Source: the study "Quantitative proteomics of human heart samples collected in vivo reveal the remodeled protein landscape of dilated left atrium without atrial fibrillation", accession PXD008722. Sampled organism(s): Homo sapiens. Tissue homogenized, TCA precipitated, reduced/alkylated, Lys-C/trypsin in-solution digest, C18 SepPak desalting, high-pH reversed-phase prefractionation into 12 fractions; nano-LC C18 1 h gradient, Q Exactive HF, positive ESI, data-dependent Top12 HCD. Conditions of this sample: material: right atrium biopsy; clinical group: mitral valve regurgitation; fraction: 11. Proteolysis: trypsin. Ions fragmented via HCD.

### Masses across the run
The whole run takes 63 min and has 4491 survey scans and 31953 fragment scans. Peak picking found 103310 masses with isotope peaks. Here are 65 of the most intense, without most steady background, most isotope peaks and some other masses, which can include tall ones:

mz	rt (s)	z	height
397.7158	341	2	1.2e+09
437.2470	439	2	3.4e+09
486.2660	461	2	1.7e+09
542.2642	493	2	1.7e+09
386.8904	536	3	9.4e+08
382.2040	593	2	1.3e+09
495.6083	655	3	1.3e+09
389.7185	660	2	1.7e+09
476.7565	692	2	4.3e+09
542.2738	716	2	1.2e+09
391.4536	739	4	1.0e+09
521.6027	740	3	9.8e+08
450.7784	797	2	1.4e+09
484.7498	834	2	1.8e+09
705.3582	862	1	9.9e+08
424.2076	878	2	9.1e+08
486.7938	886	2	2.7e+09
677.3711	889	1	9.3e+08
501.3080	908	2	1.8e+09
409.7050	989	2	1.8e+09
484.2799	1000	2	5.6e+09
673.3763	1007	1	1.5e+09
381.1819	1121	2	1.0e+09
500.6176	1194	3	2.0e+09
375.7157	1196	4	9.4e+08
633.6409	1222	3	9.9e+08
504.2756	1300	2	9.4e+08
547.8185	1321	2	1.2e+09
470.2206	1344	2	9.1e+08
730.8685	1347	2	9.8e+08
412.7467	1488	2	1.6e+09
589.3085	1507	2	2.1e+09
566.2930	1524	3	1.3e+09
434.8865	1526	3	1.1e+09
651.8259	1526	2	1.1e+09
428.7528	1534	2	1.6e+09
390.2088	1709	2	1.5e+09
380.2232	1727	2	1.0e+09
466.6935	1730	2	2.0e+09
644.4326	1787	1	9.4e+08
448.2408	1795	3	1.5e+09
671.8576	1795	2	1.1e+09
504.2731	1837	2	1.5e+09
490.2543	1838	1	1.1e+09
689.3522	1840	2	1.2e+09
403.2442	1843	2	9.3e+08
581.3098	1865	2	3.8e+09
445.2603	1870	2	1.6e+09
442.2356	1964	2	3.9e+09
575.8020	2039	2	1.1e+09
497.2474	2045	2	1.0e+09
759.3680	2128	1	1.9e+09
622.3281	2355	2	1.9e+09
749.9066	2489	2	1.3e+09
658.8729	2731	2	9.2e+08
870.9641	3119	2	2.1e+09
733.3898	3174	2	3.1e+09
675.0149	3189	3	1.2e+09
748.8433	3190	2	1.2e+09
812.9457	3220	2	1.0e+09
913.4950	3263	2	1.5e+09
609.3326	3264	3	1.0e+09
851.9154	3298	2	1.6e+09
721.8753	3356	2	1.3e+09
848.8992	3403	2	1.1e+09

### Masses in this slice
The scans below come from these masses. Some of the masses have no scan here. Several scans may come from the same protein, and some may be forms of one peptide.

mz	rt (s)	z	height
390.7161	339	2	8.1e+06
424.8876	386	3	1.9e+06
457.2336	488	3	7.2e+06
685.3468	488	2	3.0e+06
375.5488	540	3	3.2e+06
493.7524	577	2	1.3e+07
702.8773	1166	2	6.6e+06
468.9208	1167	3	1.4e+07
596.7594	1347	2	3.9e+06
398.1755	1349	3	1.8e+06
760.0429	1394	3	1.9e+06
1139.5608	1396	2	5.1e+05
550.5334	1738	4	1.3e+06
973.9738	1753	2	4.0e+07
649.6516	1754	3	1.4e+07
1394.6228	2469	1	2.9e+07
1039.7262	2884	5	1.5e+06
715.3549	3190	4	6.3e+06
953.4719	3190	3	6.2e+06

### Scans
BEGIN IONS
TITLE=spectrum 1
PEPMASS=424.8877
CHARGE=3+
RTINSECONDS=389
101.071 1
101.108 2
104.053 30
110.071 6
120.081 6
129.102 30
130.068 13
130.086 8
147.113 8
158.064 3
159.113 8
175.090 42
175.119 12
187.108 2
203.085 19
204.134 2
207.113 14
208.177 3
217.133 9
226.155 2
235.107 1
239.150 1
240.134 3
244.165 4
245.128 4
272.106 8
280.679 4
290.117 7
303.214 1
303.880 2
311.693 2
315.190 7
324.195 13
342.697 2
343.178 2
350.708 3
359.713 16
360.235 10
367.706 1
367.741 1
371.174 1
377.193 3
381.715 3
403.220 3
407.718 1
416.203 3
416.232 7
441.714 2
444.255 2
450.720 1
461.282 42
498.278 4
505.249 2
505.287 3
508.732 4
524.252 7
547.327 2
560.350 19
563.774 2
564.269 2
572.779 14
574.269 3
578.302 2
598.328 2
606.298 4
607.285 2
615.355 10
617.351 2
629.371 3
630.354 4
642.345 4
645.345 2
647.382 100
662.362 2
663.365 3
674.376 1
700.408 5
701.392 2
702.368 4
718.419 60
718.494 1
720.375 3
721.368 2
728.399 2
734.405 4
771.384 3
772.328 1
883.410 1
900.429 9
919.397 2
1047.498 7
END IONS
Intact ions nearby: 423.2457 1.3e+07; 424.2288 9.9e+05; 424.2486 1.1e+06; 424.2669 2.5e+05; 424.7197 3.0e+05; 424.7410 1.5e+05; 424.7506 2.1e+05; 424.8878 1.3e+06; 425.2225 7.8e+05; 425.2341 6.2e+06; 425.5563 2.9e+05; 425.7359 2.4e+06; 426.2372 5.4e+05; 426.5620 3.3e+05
Peaks accounted for: 147.113 = y1; 303.214 = y2; 505.287 = y3; 642.345 = y4; 771.384 = y5; 900.429 = y6; 450.720 = y6^2; 1047.498 = y7; 524.252 = y7^2; 572.779 = y8^2; 226.155 = b2; 563.774 = b8^2; 129.102 = y1-H2O; 130.086 = y1-NH3; 377.193 = y5-H2O^2; 883.410 = y6-NH3; 441.714 = y6-H2O^2; 564.269 = y8-NH3^2; 101.108 = a1; 110.071 = imm(H); 120.081 = imm(F)
Putative peptide: KPFEEHW(ox)RK, 40%
Source protein: Succinate dehydrogenase [ubiquinone] flavoprotein subunit, mitochondrial (SDHA, P31040), if the peptide is right

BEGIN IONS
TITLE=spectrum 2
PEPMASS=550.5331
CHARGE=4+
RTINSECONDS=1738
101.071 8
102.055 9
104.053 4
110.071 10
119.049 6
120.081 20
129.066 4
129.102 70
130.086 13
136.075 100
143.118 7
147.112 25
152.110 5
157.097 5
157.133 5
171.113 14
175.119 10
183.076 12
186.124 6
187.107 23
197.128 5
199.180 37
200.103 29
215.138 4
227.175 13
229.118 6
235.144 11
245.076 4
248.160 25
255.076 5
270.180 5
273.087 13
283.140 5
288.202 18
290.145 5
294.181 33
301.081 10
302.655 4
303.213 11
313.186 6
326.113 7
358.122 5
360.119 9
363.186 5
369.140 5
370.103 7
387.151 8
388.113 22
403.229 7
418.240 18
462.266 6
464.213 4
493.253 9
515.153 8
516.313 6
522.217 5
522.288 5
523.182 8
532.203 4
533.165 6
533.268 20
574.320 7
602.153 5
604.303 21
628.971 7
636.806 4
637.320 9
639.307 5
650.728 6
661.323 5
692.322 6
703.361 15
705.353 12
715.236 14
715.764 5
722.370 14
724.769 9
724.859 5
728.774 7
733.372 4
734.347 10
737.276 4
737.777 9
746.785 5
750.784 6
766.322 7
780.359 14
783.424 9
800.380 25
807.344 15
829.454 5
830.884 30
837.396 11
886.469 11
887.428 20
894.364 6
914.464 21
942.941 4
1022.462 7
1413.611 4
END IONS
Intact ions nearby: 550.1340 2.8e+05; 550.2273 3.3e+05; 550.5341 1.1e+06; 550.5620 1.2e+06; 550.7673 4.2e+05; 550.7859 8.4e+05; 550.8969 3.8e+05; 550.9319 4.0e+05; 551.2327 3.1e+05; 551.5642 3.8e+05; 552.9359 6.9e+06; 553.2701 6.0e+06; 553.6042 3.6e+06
Peaks accounted for: 147.112 = y1; 248.160 = y2; 363.186 = y3; 894.364 = y8; 1022.462 = y9; 636.806 = y11^2; 780.359 = y14^2; 830.884 = y15^2; 887.428 = y16^2; 227.175 = b2; 129.102 = y1-H2O; 130.086 = y1-NH3; 692.322 = y12-H2O^2; 942.941 = y17-NH3^2; 199.180 = a2; 101.071 = imm(Q); 102.055 = imm(E); 110.071 = imm(H)
Putative peptide: ILAQITGTEHLKESEADN(deam)TK, 98%
Source protein: PDZ and LIM domain protein 5 (PDLIM5, Q96HC4)

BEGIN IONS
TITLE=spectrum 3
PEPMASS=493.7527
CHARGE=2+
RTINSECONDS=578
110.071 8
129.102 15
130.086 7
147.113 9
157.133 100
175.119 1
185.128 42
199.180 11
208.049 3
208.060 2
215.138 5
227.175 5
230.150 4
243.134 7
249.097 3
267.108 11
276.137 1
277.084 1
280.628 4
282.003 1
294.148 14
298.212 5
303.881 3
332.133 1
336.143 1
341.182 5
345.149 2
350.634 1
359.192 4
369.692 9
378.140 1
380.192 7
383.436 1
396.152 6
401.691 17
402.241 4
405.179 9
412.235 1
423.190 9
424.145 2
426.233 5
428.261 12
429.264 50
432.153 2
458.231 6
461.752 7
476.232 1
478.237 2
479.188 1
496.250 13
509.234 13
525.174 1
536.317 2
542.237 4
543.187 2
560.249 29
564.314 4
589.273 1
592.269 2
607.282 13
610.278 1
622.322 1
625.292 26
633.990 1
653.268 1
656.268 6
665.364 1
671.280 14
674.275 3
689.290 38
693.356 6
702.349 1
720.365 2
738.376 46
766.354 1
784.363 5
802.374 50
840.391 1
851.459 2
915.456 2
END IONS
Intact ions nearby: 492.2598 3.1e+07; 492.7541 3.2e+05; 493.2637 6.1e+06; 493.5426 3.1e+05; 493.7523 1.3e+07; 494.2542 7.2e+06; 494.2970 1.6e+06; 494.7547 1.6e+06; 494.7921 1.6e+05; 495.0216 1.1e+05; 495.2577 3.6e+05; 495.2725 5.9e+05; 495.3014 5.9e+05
Peaks accounted for: 147.113 = y1; 294.148 = y2; 423.190 = y3; 560.249 = y4; 280.628 = y4^2; 689.290 = y5; 345.149 = y5^2; 802.374 = y6; 401.691 = y6^2; 915.456 = y7; 458.231 = y7^2; 185.128 = b2; 298.212 = b3; 564.314 = b5; 693.356 = b6; 840.391 = b7; 129.102 = y1-H2O; 130.086 = y1-NH3; 230.150 = y2-CH4SO; 276.137 = y2-H2O; 359.192 = y3-CH4SO; 405.179 = y3-H2O; 496.250 = y4-CH4SO; 542.237 = y4-H2O; 625.292 = y5-CH4SO; 671.280 = y5-H2O; 336.143 = y5-H2O^2; 738.376 = y6-CH4SO; 784.363 = y6-H2O; 369.692 = y6-CH4SO^2; 851.459 = y7-CH4SO; 426.233 = y7-CH4SO^2; 157.133 = a2; 536.317 = a5; 665.364 = a6; 461.752 = prec-CH4SO^2; 199.180 = int LI-CO; 215.138 = int IE-CO; 227.175 = int LI; 243.134 = int IE; 249.097 = int EH-H2O; 267.108 = int EH; 277.084 = int EM(ox); 378.140 = int EHE-H2O; 380.192 = int IEH; 396.152 = int EHE; 509.234 = int IEHE; 543.187 = int EHEM(ox); 110.071 = imm(H)
Putative peptide: ALIEHEM(ox)K, 99%
Source protein: Acyl-protein thioesterase 2 (LYPLA2, O95372)

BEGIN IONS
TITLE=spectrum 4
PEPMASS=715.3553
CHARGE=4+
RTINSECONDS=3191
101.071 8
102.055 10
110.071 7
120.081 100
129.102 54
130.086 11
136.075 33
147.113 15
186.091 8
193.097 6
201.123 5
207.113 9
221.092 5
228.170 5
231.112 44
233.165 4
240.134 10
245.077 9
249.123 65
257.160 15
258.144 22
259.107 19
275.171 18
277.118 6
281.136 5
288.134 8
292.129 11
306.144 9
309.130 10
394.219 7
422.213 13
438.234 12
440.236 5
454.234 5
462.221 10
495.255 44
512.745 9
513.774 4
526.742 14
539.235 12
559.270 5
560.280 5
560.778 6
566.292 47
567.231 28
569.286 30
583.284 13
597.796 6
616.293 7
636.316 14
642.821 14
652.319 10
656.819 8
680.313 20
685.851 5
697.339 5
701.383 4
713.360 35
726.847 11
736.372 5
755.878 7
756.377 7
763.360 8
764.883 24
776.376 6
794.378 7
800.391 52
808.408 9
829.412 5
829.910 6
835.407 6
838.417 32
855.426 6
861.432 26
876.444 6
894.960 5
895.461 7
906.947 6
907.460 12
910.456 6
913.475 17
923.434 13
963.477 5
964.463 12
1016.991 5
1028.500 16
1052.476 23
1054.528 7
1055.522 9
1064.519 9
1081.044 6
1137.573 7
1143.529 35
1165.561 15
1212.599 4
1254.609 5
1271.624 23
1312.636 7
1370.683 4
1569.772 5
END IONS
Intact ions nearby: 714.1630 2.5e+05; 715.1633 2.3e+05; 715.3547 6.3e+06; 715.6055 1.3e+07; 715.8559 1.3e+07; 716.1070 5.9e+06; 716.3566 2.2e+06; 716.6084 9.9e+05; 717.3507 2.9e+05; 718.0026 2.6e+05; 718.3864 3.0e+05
Peaks accounted for: 147.113 = y1; 275.171 = y2; 438.234 = y3; 495.255 = y4; 566.292 = y5; 713.360 = y6; 800.391 = y7; 913.475 = y8; 1028.500 = y9; 1143.529 = y10; 1271.624 = y11; 636.316 = y11^2; 1370.683 = y12; 685.851 = y12^2; 736.372 = y13^2; 764.883 = y14^2; 838.417 = y15^2; 894.960 = y16^2; 1016.991 = y18^2; 1081.044 = y19^2; 861.432 = y24^3; 910.456 = y25^3; 277.118 = b2; 129.102 = y1-H2O; 130.086 = y1-NH3; 257.160 = y2-H2O; 258.144 = y2-NH3; 895.461 = y8-H2O; 1254.609 = y11-NH3; 755.878 = y14-H2O^2; 756.377 = y14-NH3^2; 829.412 = y15-H2O^2; 829.910 = y15-NH3^2; 259.107 = b2-H2O; 567.231 = b6-H2O; 680.313 = b7-H2O; 808.408 = b8-H2O; 923.434 = b9-H2O; 462.221 = b9-H2O^2; 1052.476 = b10-H2O; 526.742 = b10-H2O^2; 1165.561 = b11-H2O; 583.284 = b11-H2O^2; 1312.636 = b12-H2O; 656.819 = b12-H2O^2; 1569.772 = b15-H2O; 906.947 = b17-H2O^2; 964.463 = b18-H2O^2; 1064.519 = b20-H2O^2; 102.055 = a1; 249.123 = a2; 306.144 = a3; 193.097 = int GY-CO; 201.123 = int TV; 221.092 = int GY; 228.170 = int VK; 245.077 = int DE; 292.129 = int YQ; 309.130 = int GGGH; 101.071 = imm(Q); 110.071 = imm(H); 120.081 = imm(F); 136.075 = imm(Y)
Putative peptide: EFGGGHIKDELFGTVKDDLSFAGYQK, 99%
Source protein: Twinfilin-2 (TWF2, Q6IBS0)

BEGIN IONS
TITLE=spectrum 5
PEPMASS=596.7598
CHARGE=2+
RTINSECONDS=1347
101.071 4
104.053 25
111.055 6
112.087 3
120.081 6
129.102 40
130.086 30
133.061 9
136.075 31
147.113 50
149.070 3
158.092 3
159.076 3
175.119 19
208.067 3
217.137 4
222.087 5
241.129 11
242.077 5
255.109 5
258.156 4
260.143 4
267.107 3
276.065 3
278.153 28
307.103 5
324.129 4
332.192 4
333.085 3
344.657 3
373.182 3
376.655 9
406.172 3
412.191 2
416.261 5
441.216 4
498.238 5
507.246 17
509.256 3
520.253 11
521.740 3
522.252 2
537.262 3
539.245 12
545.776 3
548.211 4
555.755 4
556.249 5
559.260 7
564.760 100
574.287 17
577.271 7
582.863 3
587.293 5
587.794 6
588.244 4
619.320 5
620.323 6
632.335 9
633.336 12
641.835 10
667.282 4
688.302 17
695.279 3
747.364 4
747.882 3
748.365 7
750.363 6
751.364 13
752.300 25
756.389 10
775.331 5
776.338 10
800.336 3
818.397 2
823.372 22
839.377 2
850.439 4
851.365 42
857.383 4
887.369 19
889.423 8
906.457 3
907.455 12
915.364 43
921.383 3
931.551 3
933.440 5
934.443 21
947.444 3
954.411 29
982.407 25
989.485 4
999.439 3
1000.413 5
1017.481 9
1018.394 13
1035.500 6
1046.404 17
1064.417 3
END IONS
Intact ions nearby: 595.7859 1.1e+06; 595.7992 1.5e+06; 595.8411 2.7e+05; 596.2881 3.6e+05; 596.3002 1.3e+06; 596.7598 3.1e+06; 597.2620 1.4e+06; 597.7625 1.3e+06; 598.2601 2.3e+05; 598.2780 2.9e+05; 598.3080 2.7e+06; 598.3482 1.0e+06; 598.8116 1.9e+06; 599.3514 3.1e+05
Peaks accounted for: 147.113 = y1; 278.153 = y2; 441.216 = y3; 498.238 = y4; 921.383 = y7; 539.245 = y8^2; 548.211 = b4; 695.279 = b5; 752.300 = b6; 376.655 = b6^2; 915.364 = b7; 1046.404 = b8; 129.102 = y1-H2O; 130.086 = y1-NH3; 260.143 = y2-H2O; 857.383 = y7-CH4SO; 507.246 = y8-CH4SO^2; 255.109 = b2-NH3; 688.302 = b6-CH4SO; 851.365 = b7-CH4SO; 982.407 = b8-CH4SO; 373.182 = a3; 667.282 = a5; 887.369 = a7; 564.760 = prec-CH4SO^2; 588.244 = prec-NH3^2; 104.053 = imm(M); 112.087 = imm(R-NH3); 120.081 = imm(F); 136.075 = imm(Y)
Putative peptide: DREM(ox)FGYMK, 99%
Source protein: NADH dehydrogenase [ubiquinone] 1 subunit C2 (NDUFC2, O95298) (or a close relative)
Another precursor seems to contribute: TRWDSELQR (2+), giving 175.119 = y1; 258.156 = b2; 416.261 = y3; 559.260 = b4; 632.335 = y5; 747.364 = y6; 775.331 = b6; 933.440 = y7

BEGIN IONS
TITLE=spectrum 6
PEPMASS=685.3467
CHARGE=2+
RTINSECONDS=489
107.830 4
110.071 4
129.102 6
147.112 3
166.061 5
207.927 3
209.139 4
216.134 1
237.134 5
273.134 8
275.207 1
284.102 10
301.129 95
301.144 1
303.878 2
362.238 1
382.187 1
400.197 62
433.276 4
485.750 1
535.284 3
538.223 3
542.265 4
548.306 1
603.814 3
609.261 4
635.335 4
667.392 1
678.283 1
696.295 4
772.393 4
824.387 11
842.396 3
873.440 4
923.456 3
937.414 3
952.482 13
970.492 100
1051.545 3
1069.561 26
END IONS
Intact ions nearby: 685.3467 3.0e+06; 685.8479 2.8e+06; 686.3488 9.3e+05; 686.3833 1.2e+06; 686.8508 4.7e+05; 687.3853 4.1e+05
Peaks accounted for: 147.112 = y1; 275.207 = y2; 362.238 = y3; 433.276 = y4; 548.306 = y5; 635.335 = y6; 772.393 = y7; 873.440 = y8; 970.492 = y9; 485.750 = y9^2; 1069.561 = y10; 535.284 = y10^2; 603.814 = y11^2; 301.129 = b2; 400.197 = b3; 937.414 = b8; 129.102 = y1-H2O; 952.482 = y9-H2O; 1051.545 = y10-H2O; 382.187 = b3-H2O; 273.134 = a2; 209.139 = int HV-CO; 216.134 = int SK; 237.134 = int HV; 538.223 = int PTHSD; 609.261 = int PTHSDA; 110.071 = imm(H)
Putative peptide: YHVPTHSDASKK, 99%
Source protein: PDZ and LIM domain protein 5 (PDLIM5, Q96HC4)

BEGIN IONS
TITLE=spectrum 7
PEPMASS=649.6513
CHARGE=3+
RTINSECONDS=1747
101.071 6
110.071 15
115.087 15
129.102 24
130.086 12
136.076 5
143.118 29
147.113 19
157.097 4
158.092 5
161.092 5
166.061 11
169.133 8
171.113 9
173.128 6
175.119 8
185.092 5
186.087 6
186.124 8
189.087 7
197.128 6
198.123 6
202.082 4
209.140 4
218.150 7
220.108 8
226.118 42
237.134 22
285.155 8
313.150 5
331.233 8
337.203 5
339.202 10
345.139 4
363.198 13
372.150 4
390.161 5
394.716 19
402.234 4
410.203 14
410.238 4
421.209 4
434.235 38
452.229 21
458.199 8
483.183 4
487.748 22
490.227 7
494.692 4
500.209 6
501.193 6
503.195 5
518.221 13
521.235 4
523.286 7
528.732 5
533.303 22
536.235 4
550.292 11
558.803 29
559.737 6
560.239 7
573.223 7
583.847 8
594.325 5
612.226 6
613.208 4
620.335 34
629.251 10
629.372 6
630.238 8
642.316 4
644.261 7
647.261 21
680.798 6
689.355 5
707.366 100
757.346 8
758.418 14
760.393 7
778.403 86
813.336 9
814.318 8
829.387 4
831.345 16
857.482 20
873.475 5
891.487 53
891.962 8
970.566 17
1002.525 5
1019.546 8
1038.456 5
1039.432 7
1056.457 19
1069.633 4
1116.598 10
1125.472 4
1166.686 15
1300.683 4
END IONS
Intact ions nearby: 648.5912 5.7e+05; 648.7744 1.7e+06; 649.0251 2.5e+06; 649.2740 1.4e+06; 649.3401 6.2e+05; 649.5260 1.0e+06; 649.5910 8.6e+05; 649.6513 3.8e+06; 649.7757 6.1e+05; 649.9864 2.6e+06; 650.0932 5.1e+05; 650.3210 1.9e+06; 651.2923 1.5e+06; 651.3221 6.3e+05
Peaks accounted for: 175.119 = y1; 363.198 = y3; 434.235 = y4; 533.303 = y5; 620.335 = y6; 707.366 = y7; 778.403 = y8; 891.487 = y9; 1019.546 = y10; 1116.598 = y11; 558.803 = y11^2; 1300.683 = y13; 189.087 = b2; 390.161 = b4; 518.221 = b5; 647.261 = b6; 831.345 = b8; 1056.457 = b10; 158.092 = y1-NH3; 689.355 = y7-H2O; 760.393 = y8-H2O; 873.475 = y9-H2O; 1002.525 = y10-NH3; 550.292 = y11-NH3^2; 372.150 = b4-H2O; 500.209 = b5-H2O; 501.193 = b5-NH3; 629.251 = b6-H2O; 630.238 = b6-NH3; 813.336 = b8-H2O; 814.318 = b8-NH3; 1038.456 = b10-H2O; 1039.432 = b10-NH3; 161.092 = a2; 490.227 = a5; 143.118 = int VA-CO; 157.097 = int PS-CO; 171.113 = int VA; 185.092 = int PS; 198.123 = int PQ-CO; 202.082 = int SN; 226.118 = int PQ; 313.150 = int SPQ; 339.202 = int PQL; 345.139 = int SQE; 410.203 = int PSPQ; 410.238 = int PQLA; 523.286 = int PSPQL; 594.325 = int PSPQLA; 101.071 = imm(Q)
Putative peptide: TSNSQEPSPQLASSVASTR, 99%
Source protein: a variant or close relative of PDZ and LIM domain protein 5 (PDLIM5, Q96HC4)

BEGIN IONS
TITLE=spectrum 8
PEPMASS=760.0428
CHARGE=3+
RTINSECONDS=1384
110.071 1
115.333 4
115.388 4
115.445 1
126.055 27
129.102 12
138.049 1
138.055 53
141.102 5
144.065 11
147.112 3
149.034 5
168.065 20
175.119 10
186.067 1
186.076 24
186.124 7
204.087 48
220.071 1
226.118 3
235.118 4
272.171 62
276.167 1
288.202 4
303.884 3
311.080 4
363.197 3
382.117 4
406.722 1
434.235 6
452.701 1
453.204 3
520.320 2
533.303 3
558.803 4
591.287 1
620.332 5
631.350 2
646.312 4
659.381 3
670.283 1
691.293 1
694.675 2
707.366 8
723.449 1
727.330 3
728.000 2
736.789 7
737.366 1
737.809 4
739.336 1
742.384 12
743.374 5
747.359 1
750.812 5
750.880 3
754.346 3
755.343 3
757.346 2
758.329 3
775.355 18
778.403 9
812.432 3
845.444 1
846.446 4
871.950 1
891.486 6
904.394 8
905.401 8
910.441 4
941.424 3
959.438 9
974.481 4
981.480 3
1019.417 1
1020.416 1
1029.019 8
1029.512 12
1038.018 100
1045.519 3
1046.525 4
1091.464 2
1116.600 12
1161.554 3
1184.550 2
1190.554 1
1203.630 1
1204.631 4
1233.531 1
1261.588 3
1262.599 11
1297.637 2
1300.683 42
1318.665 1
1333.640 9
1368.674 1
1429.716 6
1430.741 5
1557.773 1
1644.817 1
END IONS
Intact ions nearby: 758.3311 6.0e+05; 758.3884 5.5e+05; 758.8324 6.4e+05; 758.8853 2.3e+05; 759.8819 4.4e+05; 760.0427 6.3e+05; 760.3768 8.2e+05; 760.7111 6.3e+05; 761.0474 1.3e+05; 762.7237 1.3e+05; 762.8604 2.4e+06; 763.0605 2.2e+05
Peaks accounted for: 175.119 = y1; 276.167 = y2; 363.197 = y3; 434.235 = y4; 533.303 = y5; 620.332 = y6; 707.366 = y7; 778.403 = y8; 891.486 = y9; 1116.600 = y11; 558.803 = y11^2; 1203.630 = y12; 1300.683 = y13; 1429.716 = y14; 1557.773 = y15; 1644.817 = y16; 646.312 = b6; 775.355 = b7; 959.438 = b9; 1184.550 = b11; 1297.637 = b12; 1368.674 = b13; 757.346 = b7-H2O; 758.329 = b7-NH3; 941.424 = b9-H2O; 747.359 = a7; 138.055 = HexNAc fragment; 144.065 = HexNAc fragment; 168.065 = HexNAc-2H2O; 186.076 = HexNAc-H2O; 204.087 = HexNAc; 1038.018 = Y0^2; 226.118 = int PQ
Putative peptide: KTSNSQEPSPQLASSVASTR + O-linked sugar of composition HexNAc1 (+203.079 Da) (site open), 90%
Source protein: a variant or close relative of PDZ and LIM domain protein 5 (PDLIM5, Q96HC4)

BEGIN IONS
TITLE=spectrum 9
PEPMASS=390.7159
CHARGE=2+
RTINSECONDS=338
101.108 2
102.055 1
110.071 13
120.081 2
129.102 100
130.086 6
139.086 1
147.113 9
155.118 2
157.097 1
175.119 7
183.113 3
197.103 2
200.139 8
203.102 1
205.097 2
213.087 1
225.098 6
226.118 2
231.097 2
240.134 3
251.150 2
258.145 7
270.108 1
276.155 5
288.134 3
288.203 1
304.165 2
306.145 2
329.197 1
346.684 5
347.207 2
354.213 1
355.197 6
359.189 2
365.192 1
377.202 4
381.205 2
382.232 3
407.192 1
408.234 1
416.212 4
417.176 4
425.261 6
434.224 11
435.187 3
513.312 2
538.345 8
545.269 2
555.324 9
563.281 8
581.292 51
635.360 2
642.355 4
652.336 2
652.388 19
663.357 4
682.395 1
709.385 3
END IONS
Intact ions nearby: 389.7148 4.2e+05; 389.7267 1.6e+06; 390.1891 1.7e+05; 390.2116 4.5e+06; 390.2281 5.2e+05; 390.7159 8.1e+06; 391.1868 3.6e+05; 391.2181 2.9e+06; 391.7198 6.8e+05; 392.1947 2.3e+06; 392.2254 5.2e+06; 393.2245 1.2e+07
Peaks accounted for: 147.113 = y1; 276.155 = y2; 377.202 = y3; 434.224 = y4; 581.292 = y5; 709.385 = y6; 355.197 = y6^2; 200.139 = b2; 347.207 = b3; 129.102 = y1-H2O; 130.086 = y1-NH3; 258.145 = y2-H2O; 359.189 = y3-H2O; 416.212 = y4-H2O; 563.281 = y5-H2O; 346.684 = y6-NH3^2; 183.113 = b2-NH3; 329.197 = b3-H2O; 288.134 = int FGT-H2O; 306.145 = int FGT; 435.187 = int FGTE; 101.108 = imm(K); 102.055 = imm(E); 120.081 = imm(F)
Putative peptide: AKFGTEK, 99%
Source protein: Rab3 GTPase-activating protein catalytic subunit (RAB3GAP1, Q15042)

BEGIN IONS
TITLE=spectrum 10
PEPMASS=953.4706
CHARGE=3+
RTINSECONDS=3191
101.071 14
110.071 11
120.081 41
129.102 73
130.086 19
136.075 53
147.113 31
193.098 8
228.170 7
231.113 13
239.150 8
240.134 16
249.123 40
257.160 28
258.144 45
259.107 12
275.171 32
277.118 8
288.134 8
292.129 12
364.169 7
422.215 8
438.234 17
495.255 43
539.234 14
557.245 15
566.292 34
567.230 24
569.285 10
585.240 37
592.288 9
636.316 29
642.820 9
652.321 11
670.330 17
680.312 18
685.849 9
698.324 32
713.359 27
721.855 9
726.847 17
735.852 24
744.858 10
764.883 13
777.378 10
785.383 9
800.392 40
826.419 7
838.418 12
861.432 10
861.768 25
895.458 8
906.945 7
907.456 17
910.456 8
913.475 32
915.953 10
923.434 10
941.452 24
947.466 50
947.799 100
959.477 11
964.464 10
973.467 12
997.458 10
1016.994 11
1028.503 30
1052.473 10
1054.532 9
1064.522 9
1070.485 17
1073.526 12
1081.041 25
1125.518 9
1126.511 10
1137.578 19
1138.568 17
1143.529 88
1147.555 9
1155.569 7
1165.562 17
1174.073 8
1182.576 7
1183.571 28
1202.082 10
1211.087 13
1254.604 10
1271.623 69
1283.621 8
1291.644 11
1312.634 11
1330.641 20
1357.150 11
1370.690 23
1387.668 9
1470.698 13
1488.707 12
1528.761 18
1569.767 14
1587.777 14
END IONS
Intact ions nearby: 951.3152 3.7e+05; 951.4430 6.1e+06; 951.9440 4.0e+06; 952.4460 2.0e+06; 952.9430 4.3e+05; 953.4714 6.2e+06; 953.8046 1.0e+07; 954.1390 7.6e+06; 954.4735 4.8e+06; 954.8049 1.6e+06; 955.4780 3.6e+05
Same neutral mass as scan 4, in a different charge state and at about the same time. Recurring here: scan 4's y12, y12^2, y14^2, y15^2, y18^2, y19^2, y24^3 and y25^3.
Peaks accounted for: 147.113 = y1; 275.171 = y2; 438.234 = y3; 495.255 = y4; 566.292 = y5; 713.359 = y6; 800.392 = y7; 913.475 = y8; 1028.503 = y9; 1143.529 = y10; 1271.623 = y11; 636.316 = y11^2; 1370.690 = y12; 685.849 = y12^2; 1528.761 = y14; 764.883 = y14^2; 838.418 = y15^2; 959.477 = y17^2; 1016.994 = y18^2; 1081.041 = y19^2; 1137.578 = y20^2; 1291.644 = y24^2; 861.432 = y24^3; 910.456 = y25^3; 277.118 = b2; 585.240 = b6; 698.324 = b7; 826.419 = b8; 941.452 = b9; 1070.485 = b10; 1183.571 = b11; 592.288 = b11^2; 1330.641 = b12; 1387.668 = b13; 1488.707 = b14; 744.858 = b14^2; 1587.777 = b15; 915.953 = b17^2; 973.467 = b18^2; 1073.526 = b20^2; 1182.576 = b22^2; 1211.087 = b23^2; 129.102 = y1-H2O; 130.086 = y1-NH3; 257.160 = y2-H2O; 258.144 = y2-NH3; 895.458 = y8-H2O; 1125.518 = y10-H2O; 1126.511 = y10-NH3; 1254.604 = y11-NH3; 259.107 = b2-H2O; 567.230 = b6-H2O; 680.312 = b7-H2O; 923.434 = b9-H2O; 1052.473 = b10-H2O; 1165.562 = b11-H2O; 1312.634 = b12-H2O; 1470.698 = b14-H2O; 735.852 = b14-H2O^2; 1569.767 = b15-H2O; 785.383 = b15-H2O^2; 906.945 = b17-H2O^2; 964.464 = b18-H2O^2; 1064.522 = b20-H2O^2; 1174.073 = b22-NH3^2; 1202.082 = b23-H2O^2; 1283.621 = b24-H2O^2; 249.123 = a2; 557.245 = a6; 670.330 = a7; 1155.569 = a11; 947.466 = prec-H2O^3; 947.799 = prec-NH3^3; 228.170 = int VK; 292.129 = int YQ; 101.071 = imm(Q); 110.071 = imm(H); 120.081 = imm(F); 136.075 = imm(Y); 861.768 = y24^3 M+1
Putative peptide: EFGGGHIKDELFGTVKDDLSFAGYQK, 99%
Source protein: Twinfilin-2 (TWF2, Q6IBS0)

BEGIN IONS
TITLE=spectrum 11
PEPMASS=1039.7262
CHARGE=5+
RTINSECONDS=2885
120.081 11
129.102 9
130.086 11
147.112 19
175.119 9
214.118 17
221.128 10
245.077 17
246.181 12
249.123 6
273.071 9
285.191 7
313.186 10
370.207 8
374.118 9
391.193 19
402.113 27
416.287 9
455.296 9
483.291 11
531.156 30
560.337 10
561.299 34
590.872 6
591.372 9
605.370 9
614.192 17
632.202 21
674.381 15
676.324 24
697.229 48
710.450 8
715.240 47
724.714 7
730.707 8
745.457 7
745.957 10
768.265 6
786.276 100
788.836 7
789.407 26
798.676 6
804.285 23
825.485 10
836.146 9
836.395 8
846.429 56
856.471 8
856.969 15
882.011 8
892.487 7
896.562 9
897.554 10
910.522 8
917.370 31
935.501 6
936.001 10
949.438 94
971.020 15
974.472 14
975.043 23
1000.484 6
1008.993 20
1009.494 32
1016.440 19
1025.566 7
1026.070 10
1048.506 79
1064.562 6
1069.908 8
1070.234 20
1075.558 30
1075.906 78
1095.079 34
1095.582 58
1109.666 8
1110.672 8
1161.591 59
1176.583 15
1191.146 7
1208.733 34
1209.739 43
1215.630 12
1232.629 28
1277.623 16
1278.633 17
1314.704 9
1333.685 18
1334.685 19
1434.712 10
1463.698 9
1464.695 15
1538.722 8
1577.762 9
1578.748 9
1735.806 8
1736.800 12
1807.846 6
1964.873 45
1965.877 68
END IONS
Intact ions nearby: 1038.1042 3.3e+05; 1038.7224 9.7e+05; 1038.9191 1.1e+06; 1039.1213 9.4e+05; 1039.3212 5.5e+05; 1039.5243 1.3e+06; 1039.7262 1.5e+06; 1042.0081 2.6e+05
Peaks accounted for: none made
Putative peptide: no reliable match

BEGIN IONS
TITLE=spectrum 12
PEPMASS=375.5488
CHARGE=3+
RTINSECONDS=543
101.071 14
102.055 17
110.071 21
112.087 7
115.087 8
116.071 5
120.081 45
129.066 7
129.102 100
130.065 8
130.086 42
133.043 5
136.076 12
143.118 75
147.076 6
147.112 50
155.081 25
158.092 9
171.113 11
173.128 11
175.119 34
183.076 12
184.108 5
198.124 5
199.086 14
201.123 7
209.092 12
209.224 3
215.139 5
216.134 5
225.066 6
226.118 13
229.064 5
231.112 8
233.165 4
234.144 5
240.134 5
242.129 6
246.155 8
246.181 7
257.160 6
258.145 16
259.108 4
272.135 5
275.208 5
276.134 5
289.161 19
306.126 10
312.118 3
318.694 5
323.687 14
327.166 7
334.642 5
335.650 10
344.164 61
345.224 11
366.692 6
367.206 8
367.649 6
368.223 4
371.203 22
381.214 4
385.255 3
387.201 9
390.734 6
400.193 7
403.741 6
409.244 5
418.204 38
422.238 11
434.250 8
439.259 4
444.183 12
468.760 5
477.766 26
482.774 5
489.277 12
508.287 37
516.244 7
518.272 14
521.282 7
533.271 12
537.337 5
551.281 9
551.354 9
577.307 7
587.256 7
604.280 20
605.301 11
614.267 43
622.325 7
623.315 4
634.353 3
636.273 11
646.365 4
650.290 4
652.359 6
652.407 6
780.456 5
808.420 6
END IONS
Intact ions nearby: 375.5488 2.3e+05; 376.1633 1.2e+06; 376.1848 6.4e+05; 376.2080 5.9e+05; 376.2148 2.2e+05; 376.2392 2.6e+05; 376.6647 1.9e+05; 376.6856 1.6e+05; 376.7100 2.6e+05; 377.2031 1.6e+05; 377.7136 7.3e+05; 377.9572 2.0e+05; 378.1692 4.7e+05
Peaks accounted for: 147.112 = y1; 246.181 = y2; 409.244 = y3; 537.337 = y4; 652.359 = y5; 780.456 = y6; 390.734 = y6^2; 434.250 = y7^2; 477.766 = y8^2; 171.113 = b2; 258.145 = b3; 129.102 = y1-H2O; 130.086 = y1-NH3; 634.353 = y5-H2O; 468.760 = y8-H2O^2; 240.134 = b3-H2O; 327.166 = b4-H2O; 143.118 = a2; 136.076 = imm(Y)
Putative peptide: GLSSKDKYVK, 99%
Source protein: Extended synaptotagmin-1 (ESYT1, Q9BSJ8)

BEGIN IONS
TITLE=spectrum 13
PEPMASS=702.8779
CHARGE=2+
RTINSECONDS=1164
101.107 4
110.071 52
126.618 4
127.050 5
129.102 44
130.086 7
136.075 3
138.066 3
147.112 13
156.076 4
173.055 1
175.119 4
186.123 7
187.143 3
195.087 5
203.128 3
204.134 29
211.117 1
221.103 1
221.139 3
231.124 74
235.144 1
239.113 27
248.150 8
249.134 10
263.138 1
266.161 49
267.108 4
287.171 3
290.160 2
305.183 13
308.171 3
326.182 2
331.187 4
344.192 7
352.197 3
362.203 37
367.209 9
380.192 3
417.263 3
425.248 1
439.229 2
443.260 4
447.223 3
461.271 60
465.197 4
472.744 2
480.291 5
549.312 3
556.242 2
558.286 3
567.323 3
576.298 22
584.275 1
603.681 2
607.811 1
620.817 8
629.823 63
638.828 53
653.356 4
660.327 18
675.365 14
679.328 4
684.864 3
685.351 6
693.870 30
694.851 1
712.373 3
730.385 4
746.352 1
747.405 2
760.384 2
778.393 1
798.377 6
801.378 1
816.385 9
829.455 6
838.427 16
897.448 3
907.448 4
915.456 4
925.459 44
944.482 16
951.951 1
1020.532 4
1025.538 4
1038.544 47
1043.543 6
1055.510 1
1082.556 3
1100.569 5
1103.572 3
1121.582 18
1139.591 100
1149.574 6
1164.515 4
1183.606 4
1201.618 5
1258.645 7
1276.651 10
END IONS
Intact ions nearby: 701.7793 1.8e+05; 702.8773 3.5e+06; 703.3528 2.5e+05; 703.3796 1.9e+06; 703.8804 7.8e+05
Peaks accounted for: 147.112 = y1; 204.134 = y2; 305.183 = y3; 362.203 = y4; 461.271 = y5; 576.298 = y6; 675.365 = y7; 838.427 = y8; 925.459 = y9; 1038.544 = y10; 1139.591 = y11; 1276.651 = y12; 638.828 = y12^2; 266.161 = b2; 367.209 = b3; 480.291 = b4; 567.323 = b5; 730.385 = b6; 829.455 = b7; 944.482 = b8; 472.744 = b8^2; 1043.543 = b9; 1100.569 = b10; 1201.618 = b11; 1258.645 = b12; 629.823 = b12^2; 129.102 = y1-H2O; 130.086 = y1-NH3; 186.123 = y2-H2O; 287.171 = y3-H2O; 344.192 = y4-H2O; 443.260 = y5-H2O; 558.286 = y6-H2O; 907.448 = y9-H2O; 1020.532 = y10-H2O; 1121.582 = y11-H2O; 248.150 = b2-H2O; 249.134 = b2-NH3; 549.312 = b5-H2O; 712.373 = b6-H2O; 1025.538 = b9-H2O; 1082.556 = b10-H2O; 1183.606 = b11-H2O; 620.817 = b12-H2O^2; 101.107 = a1; 693.870 = prec-H2O^2; 211.117 = int HT-CO; 221.103 = int HT-H2O; 235.144 = int YV-CO; 239.113 = int HT; 263.138 = int YV; 352.197 = int HTL; 439.229 = int HTLS; 465.197 = int SYVD; 110.071 = imm(H); 136.075 = imm(Y)
Putative peptide: KHTLSYVDVGTGK, 99%
Source protein: Succinate dehydrogenase [ubiquinone] flavoprotein subunit, mitochondrial (SDHA, P31040)

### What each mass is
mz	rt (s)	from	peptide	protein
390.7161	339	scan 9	AKFGTEK	RAB3GAP1
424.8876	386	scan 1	KPFEEHW(ox)RK (only a guess)	SDHA, if the peptide is right
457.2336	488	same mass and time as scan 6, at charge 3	YHVPTHSDASKK	PDLIM5
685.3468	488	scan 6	YHVPTHSDASKK	PDLIM5
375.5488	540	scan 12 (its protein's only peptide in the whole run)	GLSSKDKYVK	ESYT1 (rests on one peptide)
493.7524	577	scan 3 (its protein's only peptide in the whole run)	ALIEHEM(ox)K	LYPLA2 (rests on one peptide)
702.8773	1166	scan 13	KHTLSYVDVGTGK	SDHA
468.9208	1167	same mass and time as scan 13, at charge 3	KHTLSYVDVGTGK	SDHA
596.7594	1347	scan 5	DREM(ox)FGYMK	NDUFC2 (or a close relative)
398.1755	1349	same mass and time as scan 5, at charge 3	DREM(ox)FGYMK	NDUFC2 (or a close relative)
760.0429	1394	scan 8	KTSNSQEPSPQLASSVASTR, carrying O-linked sugar of composition HexNAc1 (+203.079 Da) at an undetermined site	a variant or close relative of PDLIM5
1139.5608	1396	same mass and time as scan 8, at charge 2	KTSNSQEPSPQLASSVASTR + O-linked sugar of composition HexNAc1 (+203.079 Da) (site open)	a variant or close relative of PDLIM5
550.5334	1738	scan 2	ILAQITGTEHLKESEADN(deam)TK	PDLIM5
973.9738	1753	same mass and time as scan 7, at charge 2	TSNSQEPSPQLASSVASTR	a variant or close relative of PDLIM5
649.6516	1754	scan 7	TSNSQEPSPQLASSVASTR	a variant or close relative of PDLIM5
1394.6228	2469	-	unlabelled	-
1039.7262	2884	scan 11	unlabelled	-
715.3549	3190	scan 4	EFGGGHIKDELFGTVKDDLSFAGYQK	TWF2
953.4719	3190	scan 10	EFGGGHIKDELFGTVKDDLSFAGYQK	TWF2

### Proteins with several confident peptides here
- Scans 2, 6, 7 and 8: 4 peptides of PDZ and LIM domain protein 5 (PDLIM5, Q96HC4) or of its close relatives.